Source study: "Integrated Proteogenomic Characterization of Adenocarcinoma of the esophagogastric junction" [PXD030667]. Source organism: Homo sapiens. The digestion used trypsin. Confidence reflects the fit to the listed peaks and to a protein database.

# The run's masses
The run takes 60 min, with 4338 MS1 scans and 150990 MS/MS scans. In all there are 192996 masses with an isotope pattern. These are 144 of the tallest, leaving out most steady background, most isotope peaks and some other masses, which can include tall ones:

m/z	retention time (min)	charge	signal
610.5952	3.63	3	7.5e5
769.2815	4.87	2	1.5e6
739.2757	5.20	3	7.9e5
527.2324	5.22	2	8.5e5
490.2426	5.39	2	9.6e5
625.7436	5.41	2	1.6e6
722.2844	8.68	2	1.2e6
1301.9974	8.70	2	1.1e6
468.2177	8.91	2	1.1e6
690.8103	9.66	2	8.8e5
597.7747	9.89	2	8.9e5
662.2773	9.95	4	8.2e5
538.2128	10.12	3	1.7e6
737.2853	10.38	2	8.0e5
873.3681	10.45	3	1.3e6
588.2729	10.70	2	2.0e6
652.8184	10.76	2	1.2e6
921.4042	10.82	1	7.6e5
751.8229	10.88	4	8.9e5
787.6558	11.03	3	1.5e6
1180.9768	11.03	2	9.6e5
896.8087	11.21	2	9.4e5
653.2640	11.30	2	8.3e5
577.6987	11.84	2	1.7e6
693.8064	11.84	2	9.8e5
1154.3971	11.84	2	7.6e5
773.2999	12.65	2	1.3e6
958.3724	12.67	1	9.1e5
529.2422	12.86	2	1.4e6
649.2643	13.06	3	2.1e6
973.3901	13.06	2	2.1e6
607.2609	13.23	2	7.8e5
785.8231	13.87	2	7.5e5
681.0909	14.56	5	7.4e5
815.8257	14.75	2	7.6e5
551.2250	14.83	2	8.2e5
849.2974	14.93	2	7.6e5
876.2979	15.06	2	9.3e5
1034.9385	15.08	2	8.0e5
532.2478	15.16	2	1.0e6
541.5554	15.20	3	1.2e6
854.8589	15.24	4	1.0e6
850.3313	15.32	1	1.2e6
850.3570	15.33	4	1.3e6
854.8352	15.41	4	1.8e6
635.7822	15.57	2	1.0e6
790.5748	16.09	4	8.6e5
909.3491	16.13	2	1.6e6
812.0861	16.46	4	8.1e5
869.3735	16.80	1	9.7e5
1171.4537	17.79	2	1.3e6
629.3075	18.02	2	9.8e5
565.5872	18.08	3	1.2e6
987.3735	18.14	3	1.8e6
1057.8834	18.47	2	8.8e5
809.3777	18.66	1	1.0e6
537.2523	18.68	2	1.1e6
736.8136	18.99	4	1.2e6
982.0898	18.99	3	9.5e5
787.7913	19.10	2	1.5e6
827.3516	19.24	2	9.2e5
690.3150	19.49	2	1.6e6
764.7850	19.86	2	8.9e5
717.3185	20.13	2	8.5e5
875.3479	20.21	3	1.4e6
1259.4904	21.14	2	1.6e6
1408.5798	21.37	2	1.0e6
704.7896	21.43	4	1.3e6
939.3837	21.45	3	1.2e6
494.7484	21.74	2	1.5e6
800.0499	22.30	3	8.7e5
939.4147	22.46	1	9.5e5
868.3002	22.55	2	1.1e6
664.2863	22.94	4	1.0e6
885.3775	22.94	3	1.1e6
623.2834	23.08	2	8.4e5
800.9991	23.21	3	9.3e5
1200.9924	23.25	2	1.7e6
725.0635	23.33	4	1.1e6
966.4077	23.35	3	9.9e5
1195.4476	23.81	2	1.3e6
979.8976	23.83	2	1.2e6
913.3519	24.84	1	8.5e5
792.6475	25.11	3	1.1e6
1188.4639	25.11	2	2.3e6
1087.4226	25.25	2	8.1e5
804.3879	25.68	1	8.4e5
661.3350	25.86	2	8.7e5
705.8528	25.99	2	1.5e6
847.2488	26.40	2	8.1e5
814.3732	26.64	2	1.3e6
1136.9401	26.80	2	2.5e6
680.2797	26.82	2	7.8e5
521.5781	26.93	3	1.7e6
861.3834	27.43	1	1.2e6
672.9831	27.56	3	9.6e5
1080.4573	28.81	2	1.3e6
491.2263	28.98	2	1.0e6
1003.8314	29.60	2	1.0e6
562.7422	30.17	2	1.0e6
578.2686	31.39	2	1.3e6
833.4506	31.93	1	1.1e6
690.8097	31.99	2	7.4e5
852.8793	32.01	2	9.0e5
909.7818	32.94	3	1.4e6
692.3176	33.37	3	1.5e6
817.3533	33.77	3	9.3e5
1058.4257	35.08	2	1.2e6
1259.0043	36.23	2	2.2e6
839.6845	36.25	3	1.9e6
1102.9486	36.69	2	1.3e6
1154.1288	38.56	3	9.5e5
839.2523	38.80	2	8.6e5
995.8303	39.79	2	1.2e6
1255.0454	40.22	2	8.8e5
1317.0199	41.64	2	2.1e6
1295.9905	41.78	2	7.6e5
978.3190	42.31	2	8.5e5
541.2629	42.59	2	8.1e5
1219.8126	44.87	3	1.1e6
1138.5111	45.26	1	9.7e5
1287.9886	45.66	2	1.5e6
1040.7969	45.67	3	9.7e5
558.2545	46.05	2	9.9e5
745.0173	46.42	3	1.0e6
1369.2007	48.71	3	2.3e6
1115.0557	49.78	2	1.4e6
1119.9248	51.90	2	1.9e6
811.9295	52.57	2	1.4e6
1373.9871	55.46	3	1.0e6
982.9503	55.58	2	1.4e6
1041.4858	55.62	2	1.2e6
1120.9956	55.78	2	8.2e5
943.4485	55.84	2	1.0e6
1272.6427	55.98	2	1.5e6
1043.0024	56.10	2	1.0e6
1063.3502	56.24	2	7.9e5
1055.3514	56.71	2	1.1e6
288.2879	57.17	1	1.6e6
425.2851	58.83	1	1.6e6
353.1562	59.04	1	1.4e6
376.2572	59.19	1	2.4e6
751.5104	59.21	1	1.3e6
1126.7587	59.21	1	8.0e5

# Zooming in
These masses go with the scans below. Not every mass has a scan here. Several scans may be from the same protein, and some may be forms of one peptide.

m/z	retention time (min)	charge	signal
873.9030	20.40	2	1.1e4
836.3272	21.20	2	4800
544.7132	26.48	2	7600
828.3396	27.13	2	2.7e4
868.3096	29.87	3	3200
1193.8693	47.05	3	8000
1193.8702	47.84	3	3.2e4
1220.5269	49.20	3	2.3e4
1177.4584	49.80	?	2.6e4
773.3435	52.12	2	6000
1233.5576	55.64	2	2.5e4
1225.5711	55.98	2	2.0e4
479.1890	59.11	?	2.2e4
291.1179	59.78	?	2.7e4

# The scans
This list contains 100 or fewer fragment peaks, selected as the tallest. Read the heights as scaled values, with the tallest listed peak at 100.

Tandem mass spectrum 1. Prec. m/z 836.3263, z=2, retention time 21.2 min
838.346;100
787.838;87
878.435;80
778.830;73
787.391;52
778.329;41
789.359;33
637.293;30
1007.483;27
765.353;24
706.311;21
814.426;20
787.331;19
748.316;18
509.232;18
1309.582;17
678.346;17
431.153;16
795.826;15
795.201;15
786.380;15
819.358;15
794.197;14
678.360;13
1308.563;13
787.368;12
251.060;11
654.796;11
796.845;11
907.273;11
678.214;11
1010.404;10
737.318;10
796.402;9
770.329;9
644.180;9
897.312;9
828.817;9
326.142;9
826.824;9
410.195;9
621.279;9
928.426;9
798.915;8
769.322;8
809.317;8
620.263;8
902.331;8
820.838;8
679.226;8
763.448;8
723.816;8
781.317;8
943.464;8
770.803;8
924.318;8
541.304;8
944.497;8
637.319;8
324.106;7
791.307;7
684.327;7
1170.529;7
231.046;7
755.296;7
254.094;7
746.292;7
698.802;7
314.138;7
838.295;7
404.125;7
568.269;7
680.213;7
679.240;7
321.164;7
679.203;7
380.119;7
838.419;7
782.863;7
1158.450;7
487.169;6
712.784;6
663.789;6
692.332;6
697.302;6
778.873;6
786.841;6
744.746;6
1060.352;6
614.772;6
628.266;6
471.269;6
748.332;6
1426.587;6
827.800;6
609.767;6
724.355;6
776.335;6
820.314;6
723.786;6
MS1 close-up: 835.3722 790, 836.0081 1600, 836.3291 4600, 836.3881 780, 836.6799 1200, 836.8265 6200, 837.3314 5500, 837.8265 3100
Best hit: SC(cam)SS(ph)YELQQQSM(ox)K
Certainty: weak
Alternative assignments: SC(cam)S(ph)SYELQQQSM(ox)K (very weak); S(ph)C(cam)SSYELQQQSM(ox)K (very weak)
Too few site-determining ions to place the modification firmly.
Peak assignments (top candidate): 404.125: b(4)-H3PO4, 509.232: y(4), 620.263: y(5)-NH3, 637.293: y(5), 663.789: y(11)-H3PO4 2+, 712.784: y(11) 2+, 748.332: y(6)-NH3, 765.353: y(6), 787.331: precursor-H3PO4 2+, 794.197: b(6), 809.317: b(7)-H3PO4, 827.800: precursor-NH3 2+, 878.435: y(7), 907.273: b(7), 1007.483: y(8), 1170.529: y(9)

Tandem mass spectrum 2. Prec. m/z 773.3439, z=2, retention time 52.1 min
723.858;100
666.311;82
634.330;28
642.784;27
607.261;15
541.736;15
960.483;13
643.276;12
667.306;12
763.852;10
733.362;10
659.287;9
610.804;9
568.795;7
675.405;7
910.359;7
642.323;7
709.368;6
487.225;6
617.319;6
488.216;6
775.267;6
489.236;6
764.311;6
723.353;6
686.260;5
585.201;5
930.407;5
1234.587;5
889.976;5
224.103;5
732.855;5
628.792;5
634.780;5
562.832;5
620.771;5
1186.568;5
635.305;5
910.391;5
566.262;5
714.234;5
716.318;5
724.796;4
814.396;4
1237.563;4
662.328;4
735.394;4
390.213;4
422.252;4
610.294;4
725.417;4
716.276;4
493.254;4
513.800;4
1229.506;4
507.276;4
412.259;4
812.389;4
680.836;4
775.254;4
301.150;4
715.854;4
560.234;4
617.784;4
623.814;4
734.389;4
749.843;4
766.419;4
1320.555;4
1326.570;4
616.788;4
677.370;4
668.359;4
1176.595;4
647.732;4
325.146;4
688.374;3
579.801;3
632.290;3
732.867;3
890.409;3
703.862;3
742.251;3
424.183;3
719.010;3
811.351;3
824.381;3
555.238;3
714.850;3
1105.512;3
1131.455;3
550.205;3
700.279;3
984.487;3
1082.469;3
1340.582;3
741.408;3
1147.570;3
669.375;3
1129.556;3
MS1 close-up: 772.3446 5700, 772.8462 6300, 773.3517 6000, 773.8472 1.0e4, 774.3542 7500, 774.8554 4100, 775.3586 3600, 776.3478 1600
Best hit: unidentified

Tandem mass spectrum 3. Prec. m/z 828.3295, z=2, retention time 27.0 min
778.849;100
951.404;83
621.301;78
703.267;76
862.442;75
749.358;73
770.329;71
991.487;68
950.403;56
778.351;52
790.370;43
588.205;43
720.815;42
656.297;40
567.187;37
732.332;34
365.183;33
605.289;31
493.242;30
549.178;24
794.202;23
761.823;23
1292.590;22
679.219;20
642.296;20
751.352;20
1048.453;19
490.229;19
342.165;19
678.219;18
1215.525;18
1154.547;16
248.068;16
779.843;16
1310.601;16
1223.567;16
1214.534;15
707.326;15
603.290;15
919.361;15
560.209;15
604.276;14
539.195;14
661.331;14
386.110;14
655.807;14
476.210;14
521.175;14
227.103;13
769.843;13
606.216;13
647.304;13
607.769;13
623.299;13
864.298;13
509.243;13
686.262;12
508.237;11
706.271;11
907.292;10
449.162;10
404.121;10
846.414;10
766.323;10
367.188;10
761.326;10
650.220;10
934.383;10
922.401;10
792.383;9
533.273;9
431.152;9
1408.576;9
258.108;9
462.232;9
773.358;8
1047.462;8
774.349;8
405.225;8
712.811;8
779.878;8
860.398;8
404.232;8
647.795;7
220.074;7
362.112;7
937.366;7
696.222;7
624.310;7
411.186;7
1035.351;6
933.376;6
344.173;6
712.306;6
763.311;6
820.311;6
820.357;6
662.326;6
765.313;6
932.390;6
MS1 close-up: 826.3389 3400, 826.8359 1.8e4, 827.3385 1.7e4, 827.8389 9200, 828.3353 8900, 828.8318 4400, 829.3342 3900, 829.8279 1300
Best hit: SC(cam)SS(ph)YELQQQSMK
Certainty: strong
Alternative assignments: SC(cam)S(ph)SYELQQQSMK (very weak)
Too few site-determining ions to place the modification firmly.
Peak assignments (top candidate): 220.074: a(2), 248.068: b(2), 365.183: y(3), 404.121: b(4)-H3PO4, 476.210: y(4)-NH3, 493.242: y(4), 567.187: b(5)-H3PO4, 603.290: y(5)-H2O, 604.276: y(5)-NH3, 621.301: y(5), 655.807: y(11)-H3PO4 2+, 696.222: b(6)-H3PO4, 732.332: y(6)-NH3, 749.358: y(6), 794.202: b(6), 862.442: y(7), 907.292: b(7), 937.366: b(8)-H3PO4, 991.487: y(8), 1035.351: b(8), 1154.547: y(9), 1223.567: y(10)-H3PO4, 1310.601: y(11)-H3PO4, 1408.576: y(11)

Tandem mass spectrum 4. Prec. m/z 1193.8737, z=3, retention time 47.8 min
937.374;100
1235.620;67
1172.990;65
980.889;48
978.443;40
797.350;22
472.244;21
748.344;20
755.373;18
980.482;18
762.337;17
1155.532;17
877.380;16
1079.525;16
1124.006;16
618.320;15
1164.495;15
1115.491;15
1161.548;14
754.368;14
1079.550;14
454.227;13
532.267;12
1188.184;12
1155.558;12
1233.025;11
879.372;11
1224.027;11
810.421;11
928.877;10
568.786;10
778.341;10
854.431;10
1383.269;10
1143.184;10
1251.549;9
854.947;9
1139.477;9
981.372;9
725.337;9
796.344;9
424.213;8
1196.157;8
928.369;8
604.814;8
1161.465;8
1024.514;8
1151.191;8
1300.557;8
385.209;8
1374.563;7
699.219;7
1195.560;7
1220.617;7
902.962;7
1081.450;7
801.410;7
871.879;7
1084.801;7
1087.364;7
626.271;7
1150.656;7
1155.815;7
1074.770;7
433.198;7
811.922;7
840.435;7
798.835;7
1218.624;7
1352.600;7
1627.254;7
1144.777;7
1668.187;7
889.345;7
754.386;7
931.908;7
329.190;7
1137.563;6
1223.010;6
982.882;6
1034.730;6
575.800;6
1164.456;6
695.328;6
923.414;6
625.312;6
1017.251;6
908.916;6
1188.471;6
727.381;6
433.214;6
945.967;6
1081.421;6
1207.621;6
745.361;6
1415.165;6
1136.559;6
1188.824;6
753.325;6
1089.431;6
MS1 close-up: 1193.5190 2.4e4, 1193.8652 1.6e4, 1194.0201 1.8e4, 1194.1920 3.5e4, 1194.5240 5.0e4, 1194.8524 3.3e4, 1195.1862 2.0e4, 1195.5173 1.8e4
Best hit: EAKPGAAEPEVGVPSSLSPSS(ph)PSSSWTETDVEER
Certainty: moderate
Alternative assignments: none in contention
Peak assignments: 385.209: internal-EVGV, 433.198: y(3), 532.267: y(4), 568.786: b(12) 2+, 618.320: b(13) 2+, 626.271: y(10) 2+, 745.361: b(16)-NH3 2+, 748.344: y(6), 753.325: y(13)-NH3 2+, 754.368: b(8), 796.344: y(14)-H3PO4 2+, 801.410: b(17)-H2O 2+, 810.421: b(17) 2+, 877.380: y(7), 928.369: y(16)-H2O 2+, 928.877: y(16)-NH3 2+, 931.908: y(17)-H3PO4 2+, 937.374: y(16) 2+, 945.967: b(20) 2+, 978.443: y(8), 980.482: b(10), 980.889: y(17) 2+, 1079.525: b(11), 1124.006: y(21)-H3PO4 2+, 1136.559: b(12), 1137.563: b(12) isotope, 1164.495: y(9), 1172.990: y(21) 2+, 1188.184: precursor-NH3 3+, 1207.621: a(13), 1218.624: b(13)-NH3, 1235.620: b(13), 1251.549: y(10), 1300.557: y(24) 2+

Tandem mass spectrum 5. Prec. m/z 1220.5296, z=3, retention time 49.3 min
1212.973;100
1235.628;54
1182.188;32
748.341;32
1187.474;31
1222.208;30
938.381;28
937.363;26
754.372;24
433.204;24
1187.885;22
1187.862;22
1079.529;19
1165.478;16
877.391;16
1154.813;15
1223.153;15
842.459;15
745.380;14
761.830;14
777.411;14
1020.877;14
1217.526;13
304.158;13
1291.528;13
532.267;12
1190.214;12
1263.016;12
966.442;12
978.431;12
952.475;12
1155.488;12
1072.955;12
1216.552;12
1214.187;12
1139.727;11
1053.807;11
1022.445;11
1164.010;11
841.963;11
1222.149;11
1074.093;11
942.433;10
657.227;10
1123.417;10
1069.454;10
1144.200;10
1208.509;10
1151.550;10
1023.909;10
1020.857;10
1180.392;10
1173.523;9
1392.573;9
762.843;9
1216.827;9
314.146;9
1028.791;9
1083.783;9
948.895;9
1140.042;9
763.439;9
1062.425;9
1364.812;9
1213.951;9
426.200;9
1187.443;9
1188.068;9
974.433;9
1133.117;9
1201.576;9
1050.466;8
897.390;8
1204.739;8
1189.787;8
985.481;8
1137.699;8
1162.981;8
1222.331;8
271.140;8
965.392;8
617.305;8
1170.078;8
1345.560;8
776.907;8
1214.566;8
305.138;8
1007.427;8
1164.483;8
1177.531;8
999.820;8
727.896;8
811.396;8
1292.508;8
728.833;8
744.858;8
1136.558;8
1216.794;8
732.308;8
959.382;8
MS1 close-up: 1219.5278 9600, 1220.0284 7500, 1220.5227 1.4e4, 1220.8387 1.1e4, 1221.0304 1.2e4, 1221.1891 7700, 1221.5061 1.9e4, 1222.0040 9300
Best hit: EAKPGAAEPEVGVPSSLS(ph)PSS(ph)PSSSWTETDVEER
Certainty: very weak
Alternative assignments: EAKPGAAEPEVGVPSS(ph)LS(ph)PSSPSSSWTETDVEER (very weak); EAKPGAAEPEVGVPS(ph)SLS(ph)PSSPSSSWTETDVEER (very weak); EAKPGAAEPEVGVPSSLS(ph)PS(ph)SPSSSWTETDVEER (very weak)
Too few site-determining ions to place the modification firmly.
Peak assignments (top candidate): 304.158: y(2), 433.204: y(3), 532.267: y(4), 744.858: b(16)-H2O 2+, 748.341: y(6), 754.372: b(8), 761.830: y(13) 2+, 877.391: y(7), 937.363: y(16) 2+, 942.433: b(19) 2+, 978.431: y(8), 1020.877: y(17) 2+, 1069.454: b(21) 2+, 1079.529: b(11), 1136.558: b(12), 1164.010: y(21)-H3PO4 2+, 1187.862: precursor-H3PO4 3+, 1212.973: y(21) 2+, 1235.628: b(13)

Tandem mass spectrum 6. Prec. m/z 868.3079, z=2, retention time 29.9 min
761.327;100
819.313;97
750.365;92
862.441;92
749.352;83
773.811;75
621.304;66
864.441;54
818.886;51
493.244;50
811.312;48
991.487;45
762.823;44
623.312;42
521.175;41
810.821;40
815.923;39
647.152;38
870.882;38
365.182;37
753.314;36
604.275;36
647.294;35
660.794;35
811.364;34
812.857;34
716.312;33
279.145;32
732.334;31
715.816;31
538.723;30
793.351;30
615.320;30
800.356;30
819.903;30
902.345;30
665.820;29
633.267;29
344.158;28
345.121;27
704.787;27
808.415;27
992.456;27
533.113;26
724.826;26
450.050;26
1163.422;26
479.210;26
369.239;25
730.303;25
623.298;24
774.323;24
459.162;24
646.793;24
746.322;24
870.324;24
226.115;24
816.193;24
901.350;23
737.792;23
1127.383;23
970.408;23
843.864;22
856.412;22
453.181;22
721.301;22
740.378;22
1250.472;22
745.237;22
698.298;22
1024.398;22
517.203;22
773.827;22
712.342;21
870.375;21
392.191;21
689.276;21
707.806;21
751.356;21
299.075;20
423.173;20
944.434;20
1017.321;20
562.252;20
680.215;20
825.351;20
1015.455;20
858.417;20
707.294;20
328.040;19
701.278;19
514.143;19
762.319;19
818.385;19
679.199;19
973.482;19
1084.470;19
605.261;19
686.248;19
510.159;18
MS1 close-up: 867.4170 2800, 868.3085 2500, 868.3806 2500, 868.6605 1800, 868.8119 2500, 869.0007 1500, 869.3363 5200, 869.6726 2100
Against scan 3, this peptide measures about 79.96 Da heavier. The peaks in common include that scan's y(3), y(4), y(5), y(6), y(7) and y(8).
Best hit: S(ph)C(cam)SS(ph)YELQQQSMK
Certainty: weak
Alternative assignments: S(ph)C(cam)S(ph)SYELQQQSMK (very weak)
Too few site-determining ions to place the modification firmly.
Peak assignments (top candidate): 328.040: b(2), 344.158: internal-QQS, 365.182: y(3), 493.244: y(4), 604.275: y(5)-NH3, 621.304: y(5), 647.152: b(5)-H3PO4, 704.787: y(11) 2+, 732.334: y(6)-NH3, 749.352: y(6), 819.313: precursor-H3PO4 2+, 862.441: y(7), 973.482: y(8)-H2O, 991.487: y(8), 1017.321: b(8)-H3PO4

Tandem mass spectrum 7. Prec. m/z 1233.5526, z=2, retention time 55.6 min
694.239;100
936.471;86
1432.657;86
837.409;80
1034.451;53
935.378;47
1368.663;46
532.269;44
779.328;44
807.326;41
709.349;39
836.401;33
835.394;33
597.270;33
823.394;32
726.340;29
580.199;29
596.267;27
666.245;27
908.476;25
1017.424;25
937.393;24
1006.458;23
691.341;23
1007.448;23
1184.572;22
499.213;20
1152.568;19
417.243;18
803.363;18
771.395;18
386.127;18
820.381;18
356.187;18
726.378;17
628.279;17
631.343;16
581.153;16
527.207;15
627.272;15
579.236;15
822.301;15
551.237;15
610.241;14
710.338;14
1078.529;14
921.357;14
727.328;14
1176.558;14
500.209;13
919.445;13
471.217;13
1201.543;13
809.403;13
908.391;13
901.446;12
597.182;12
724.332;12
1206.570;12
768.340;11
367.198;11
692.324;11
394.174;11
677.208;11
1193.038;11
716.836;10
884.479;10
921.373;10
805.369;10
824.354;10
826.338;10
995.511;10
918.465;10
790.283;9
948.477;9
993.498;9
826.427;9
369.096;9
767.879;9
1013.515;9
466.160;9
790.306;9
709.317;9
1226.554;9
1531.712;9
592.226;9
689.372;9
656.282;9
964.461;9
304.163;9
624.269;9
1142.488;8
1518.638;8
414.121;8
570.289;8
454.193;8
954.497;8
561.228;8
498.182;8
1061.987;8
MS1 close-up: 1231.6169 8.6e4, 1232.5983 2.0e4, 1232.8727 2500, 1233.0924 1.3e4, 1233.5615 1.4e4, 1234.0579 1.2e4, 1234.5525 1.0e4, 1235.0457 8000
Best hit: LPS(ph)SDNLQVPEEELGM(ox)VDLER
Certainty: weak
Alternative assignments: LPSS(ph)DNLQVPEEELGM(ox)VDLER (weak)
Too few site-determining ions to place the modification firmly.
Peak assignments (top candidate): 304.163: y(2), 367.198: b(4)-H3PO4, 417.243: y(3), 471.217: internal-DNLQ, 532.269: y(4), 580.199: b(5), 596.267: b(6)-H3PO4, 631.343: y(5), 666.245: a(6), 677.208: b(6)-NH3, 694.239: b(6), 709.349: b(7)-H3PO4, 716.836: y(12) 2+, 771.395: y(7)-CH4SO, 779.328: a(7), 790.306: b(7)-NH3, 807.326: b(7), 835.394: y(7), 836.401: y(7) isotope, 837.409: b(8)-H3PO4, 884.479: y(8)-CH4SO, 935.378: b(8), 936.471: b(9)-H3PO4, 948.477: y(8), 1006.458: a(9), 1013.515: y(9)-CH4SO, 1017.424: b(9)-NH3, 1034.451: b(9), 1184.572: precursor-H3PO4 2+, 1206.570: y(10), 1368.663: y(12)-CH4SO, 1432.657: y(12), 1518.638: b(13), 1531.712: y(13)

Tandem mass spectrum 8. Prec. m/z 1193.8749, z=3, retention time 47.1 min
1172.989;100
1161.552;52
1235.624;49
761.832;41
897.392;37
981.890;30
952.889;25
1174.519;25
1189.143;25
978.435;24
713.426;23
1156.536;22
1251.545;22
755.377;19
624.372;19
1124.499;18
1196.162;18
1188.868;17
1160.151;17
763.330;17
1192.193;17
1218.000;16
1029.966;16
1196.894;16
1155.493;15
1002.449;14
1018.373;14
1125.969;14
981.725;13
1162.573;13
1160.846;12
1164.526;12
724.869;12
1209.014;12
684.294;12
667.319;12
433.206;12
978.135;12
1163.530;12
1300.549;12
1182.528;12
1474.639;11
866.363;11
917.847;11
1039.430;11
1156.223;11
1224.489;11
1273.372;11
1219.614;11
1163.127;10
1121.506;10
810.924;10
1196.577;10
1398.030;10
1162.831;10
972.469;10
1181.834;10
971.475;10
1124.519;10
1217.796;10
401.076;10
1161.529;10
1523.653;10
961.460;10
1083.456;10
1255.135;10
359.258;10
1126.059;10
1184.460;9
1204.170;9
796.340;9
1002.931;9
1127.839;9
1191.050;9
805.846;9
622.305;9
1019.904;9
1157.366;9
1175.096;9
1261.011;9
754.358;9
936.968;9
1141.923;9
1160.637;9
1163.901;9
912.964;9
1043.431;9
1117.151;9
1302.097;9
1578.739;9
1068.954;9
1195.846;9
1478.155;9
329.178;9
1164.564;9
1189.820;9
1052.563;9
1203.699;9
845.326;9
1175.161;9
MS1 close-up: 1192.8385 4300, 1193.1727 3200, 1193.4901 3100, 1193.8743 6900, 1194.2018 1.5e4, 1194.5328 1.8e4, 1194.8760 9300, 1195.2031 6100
Best hit: EAKPGAAEPEVGVPSSLS(ph)PSSPSSSWTETDVEER
Certainty: weak
Alternative assignments: EAKPGAAEPEVGVPSS(ph)LSPSSPSSSWTETDVEER (very weak); EAKPGAAEPEVGVPS(ph)SLSPSSPSSSWTETDVEER (very weak)
Too few site-determining ions to place the modification firmly.
Peak assignments (top candidate): 329.178: b(3), 433.206: y(3), 761.832: y(13) 2+, 796.340: y(14)-H2O 2+, 897.392: y(16) 2+, 936.968: b(20)-H3PO4 2+, 978.435: y(8), 1121.506: b(23) 2+, 1156.536: b(24)-NH3 2+, 1164.526: y(9), 1172.989: y(21) 2+, 1235.624: b(13), 1251.545: y(10), 1300.549: y(24) 2+, 1478.155: y(27) 2+

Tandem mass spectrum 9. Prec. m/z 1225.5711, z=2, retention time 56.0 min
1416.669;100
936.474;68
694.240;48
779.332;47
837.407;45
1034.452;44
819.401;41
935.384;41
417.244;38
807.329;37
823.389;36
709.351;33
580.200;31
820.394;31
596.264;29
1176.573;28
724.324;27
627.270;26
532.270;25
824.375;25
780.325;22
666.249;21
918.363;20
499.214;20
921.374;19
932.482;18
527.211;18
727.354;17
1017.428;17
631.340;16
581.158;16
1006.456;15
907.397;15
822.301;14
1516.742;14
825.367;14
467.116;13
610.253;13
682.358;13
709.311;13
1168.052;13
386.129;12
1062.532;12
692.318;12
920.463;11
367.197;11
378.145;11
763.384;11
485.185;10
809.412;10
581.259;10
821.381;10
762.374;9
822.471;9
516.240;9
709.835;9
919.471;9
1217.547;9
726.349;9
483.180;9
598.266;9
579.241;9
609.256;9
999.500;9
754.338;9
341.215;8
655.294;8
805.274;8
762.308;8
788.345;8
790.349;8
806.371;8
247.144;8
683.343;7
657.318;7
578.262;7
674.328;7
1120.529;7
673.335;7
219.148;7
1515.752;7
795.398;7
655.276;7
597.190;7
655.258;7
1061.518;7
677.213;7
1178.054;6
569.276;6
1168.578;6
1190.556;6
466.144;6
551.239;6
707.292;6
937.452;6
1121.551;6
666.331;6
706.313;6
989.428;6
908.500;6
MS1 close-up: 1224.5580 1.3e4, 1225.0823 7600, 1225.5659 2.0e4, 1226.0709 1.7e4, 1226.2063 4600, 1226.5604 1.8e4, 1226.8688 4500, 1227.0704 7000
Best hit: LPS(ph)SDNLQVPEEELGMVDLER
Certainty: moderate
Alternative assignments: LPSS(ph)DNLQVPEEELGMVDLER (very weak)
Too few site-determining ions to place the modification firmly.
Peak assignments (top candidate): 341.215: internal-LQV, 367.197: b(4)-H3PO4, 378.145: b(3), 417.244: y(3), 467.116: internal-PS(ph)SD, 485.185: internal-PEEE, 532.270: y(4), 580.200: b(5), 581.158: internal-PS(ph)SDN, 596.264: b(6)-H3PO4, 598.266: internal-PEEEL, 631.340: y(5), 655.294: internal-PEEELG, 666.249: a(6), 677.213: b(6)-NH3, 694.240: b(6), 709.351: b(7)-H3PO4, 762.374: y(6), 779.332: a(7), 807.329: b(7), 819.401: y(7), 837.407: b(8)-H3PO4, 918.363: b(8)-NH3, 932.482: y(8), 935.384: b(8), 936.474: b(9)-H3PO4, 1006.456: a(9), 1017.428: b(9)-NH3, 1034.452: b(9), 1061.518: y(9), 1176.573: precursor-H3PO4 2+, 1190.556: y(10), 1416.669: y(12), 1515.752: y(13)

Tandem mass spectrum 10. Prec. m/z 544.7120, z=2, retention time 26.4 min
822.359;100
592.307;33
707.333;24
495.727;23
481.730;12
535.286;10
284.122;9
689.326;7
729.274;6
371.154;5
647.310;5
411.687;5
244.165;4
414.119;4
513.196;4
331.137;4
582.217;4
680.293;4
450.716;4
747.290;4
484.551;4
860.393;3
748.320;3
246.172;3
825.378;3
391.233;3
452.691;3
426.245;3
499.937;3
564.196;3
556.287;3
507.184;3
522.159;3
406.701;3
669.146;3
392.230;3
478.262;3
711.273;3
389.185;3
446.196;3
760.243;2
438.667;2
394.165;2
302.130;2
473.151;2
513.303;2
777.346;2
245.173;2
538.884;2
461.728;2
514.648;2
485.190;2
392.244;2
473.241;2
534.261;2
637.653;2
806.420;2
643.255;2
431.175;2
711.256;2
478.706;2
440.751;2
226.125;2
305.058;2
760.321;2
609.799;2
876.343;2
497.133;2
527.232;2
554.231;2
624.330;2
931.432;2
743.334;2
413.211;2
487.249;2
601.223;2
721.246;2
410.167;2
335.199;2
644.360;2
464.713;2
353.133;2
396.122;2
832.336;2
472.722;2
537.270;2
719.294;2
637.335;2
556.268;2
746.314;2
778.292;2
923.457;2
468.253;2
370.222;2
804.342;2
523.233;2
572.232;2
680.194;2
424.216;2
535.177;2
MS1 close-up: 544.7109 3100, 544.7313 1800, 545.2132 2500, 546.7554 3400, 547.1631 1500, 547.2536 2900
Best hit: S(ph)VDDGGSFPK
Certainty: very strong
Alternative assignments: none in contention
Peak assignments: 244.165: y(2), 284.122: b(3)-H3PO4, 391.233: y(3), 411.687: y(8) 2+, 478.262: y(4), 495.727: precursor-H3PO4 2+, 513.196: b(6)-H3PO4, 535.286: y(5), 592.307: y(6), 680.194: b(7)-H2O, 689.326: y(7)-H2O, 707.333: y(7), 747.290: b(8)-H3PO4, 804.342: y(8)-H2O, 822.359: y(8)

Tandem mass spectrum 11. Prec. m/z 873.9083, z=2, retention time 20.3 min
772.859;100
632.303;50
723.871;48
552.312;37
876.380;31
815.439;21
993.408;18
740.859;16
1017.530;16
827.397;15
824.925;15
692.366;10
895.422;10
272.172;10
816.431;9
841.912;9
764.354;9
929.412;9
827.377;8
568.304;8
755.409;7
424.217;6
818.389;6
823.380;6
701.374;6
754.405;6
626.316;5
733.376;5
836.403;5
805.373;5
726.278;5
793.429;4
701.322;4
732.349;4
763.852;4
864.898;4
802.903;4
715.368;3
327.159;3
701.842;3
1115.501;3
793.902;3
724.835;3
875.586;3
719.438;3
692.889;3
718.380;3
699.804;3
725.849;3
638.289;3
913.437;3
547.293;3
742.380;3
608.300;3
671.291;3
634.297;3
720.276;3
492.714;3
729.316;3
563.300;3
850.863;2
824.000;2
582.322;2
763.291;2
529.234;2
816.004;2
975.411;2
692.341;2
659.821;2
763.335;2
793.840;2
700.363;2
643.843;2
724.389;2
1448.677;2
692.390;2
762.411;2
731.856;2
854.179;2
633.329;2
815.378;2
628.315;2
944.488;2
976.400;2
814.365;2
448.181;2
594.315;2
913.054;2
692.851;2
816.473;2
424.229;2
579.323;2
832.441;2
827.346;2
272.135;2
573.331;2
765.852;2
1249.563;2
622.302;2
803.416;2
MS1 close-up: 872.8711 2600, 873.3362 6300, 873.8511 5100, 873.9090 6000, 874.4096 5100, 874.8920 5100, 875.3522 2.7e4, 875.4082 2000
Best hit: TTPPTQKPPS(ph)PPM(ox)SGK
Certainty: strong
Alternative assignments: none in contention
Peak assignments: 424.217: internal-PPTQ, 552.312: internal-PPTQK, 568.304: y(6)-CH4SO, 608.300: b(6)-H2O, 626.316: b(6), 632.303: y(6), 701.322: y(7)-H3PO4, 723.871: y(14)-H3PO4 2+, 740.859: y(14)-CH4SO 2+, 754.405: b(7), 763.335: b(14)-H2O 2+, 763.852: y(14)-H2O 2+, 764.354: y(14)-NH3 2+, 772.859: y(14) 2+, 823.380: y(15) 2+, 824.925: precursor-H3PO4 2+, 841.912: precursor-CH4SO 2+, 864.898: precursor-H2O 2+, 895.422: y(9)-H3PO4, 929.412: y(9)-CH4SO, 993.408: y(9), 1017.530: b(10)-H3PO4, 1115.501: b(10), 1249.563: y(11)

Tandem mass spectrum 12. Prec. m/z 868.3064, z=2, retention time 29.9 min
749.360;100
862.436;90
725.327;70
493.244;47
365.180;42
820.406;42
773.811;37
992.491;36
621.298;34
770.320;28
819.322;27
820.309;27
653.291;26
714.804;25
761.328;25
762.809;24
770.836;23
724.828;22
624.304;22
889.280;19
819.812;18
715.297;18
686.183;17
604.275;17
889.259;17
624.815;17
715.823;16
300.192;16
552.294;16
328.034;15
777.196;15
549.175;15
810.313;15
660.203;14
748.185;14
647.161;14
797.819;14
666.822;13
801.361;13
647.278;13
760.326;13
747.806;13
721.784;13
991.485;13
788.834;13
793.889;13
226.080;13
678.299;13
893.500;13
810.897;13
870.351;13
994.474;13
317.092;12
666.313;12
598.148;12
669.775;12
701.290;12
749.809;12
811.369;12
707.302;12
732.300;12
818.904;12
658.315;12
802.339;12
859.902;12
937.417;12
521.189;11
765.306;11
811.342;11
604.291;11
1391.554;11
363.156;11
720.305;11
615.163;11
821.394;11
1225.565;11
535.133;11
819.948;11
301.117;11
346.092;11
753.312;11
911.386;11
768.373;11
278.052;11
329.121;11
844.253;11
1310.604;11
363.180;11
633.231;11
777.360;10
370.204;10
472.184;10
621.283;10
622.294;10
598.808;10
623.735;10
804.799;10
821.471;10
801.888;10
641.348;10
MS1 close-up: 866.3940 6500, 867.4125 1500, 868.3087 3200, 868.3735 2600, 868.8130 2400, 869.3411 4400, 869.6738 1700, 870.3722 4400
Relative to scan 3, the neutral mass is about 79.95 Da heavier. Shared peaks include that scan's y(3), y(4), y(5), y(6), y(7) and y(8).
Best hit: S(ph)C(cam)SS(ph)YELQQQSMK
Certainty: moderate
Alternative assignments: S(ph)C(cam)S(ph)SYELQQQSMK (very weak)
Too few site-determining ions to place the modification firmly.
Peak assignments (top candidate): 317.092: b(3)-H3PO4, 328.034: b(2), 365.180: y(3), 370.204: internal-LQQ, 493.244: y(4), 604.275: y(5)-NH3, 621.298: y(5), 647.161: b(5)-H3PO4, 749.360: y(6), 819.322: precursor-H3PO4 2+, 862.436: y(7), 889.280: b(7)-H3PO4, 991.485: y(8), 1310.604: y(11)-H3PO4, 1391.554: y(11)-NH3

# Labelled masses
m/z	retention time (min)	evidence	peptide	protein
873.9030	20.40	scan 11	TTPPTQKPPS(ph)PPM(ox)SGK	ABI2
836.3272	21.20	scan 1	SC(cam)SS(ph)YELQQQSM(ox)K (site uncertain)	CHRM3
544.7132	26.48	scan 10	S(ph)VDDGGSFPK	CHRM3
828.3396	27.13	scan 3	SC(cam)SS(ph)YELQQQSMK (site uncertain)	CHRM3
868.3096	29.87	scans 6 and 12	S(ph)C(cam)SS(ph)YELQQQSMK (site uncertain)	CHRM3
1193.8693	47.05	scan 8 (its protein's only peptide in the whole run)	EAKPGAAEPEVGVPSSLS(ph)PSSPSSSWTETDVEER (site uncertain)	PDE12 (rests on one peptide)
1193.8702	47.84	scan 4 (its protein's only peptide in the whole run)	EAKPGAAEPEVGVPSSLSPSS(ph)PSSSWTETDVEER (uncertain)	PDE12, if the peptide is right (rests on one peptide)
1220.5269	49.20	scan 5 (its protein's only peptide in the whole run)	EAKPGAAEPEVGVPSSLS(ph)PSS(ph)PSSSWTETDVEER (only a guess)	PDE12, if the peptide is right (rests on one peptide)
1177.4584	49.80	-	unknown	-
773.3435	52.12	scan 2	unknown	-
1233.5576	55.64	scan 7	LPS(ph)SDNLQVPEEELGM(ox)VDLER (site uncertain)	CHRM3
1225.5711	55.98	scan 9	LPS(ph)SDNLQVPEEELGMVDLER (site uncertain)	CHRM3
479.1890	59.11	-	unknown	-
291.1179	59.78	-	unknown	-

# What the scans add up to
- Scans 1, 3, 6, 7, 9, 10 and 12: 3 peptides of Muscarinic acetylcholine receptor M3 (CHRM3, P20309). These scans cover residues 289-301, 383-403 and 413-422 of its 590 residues.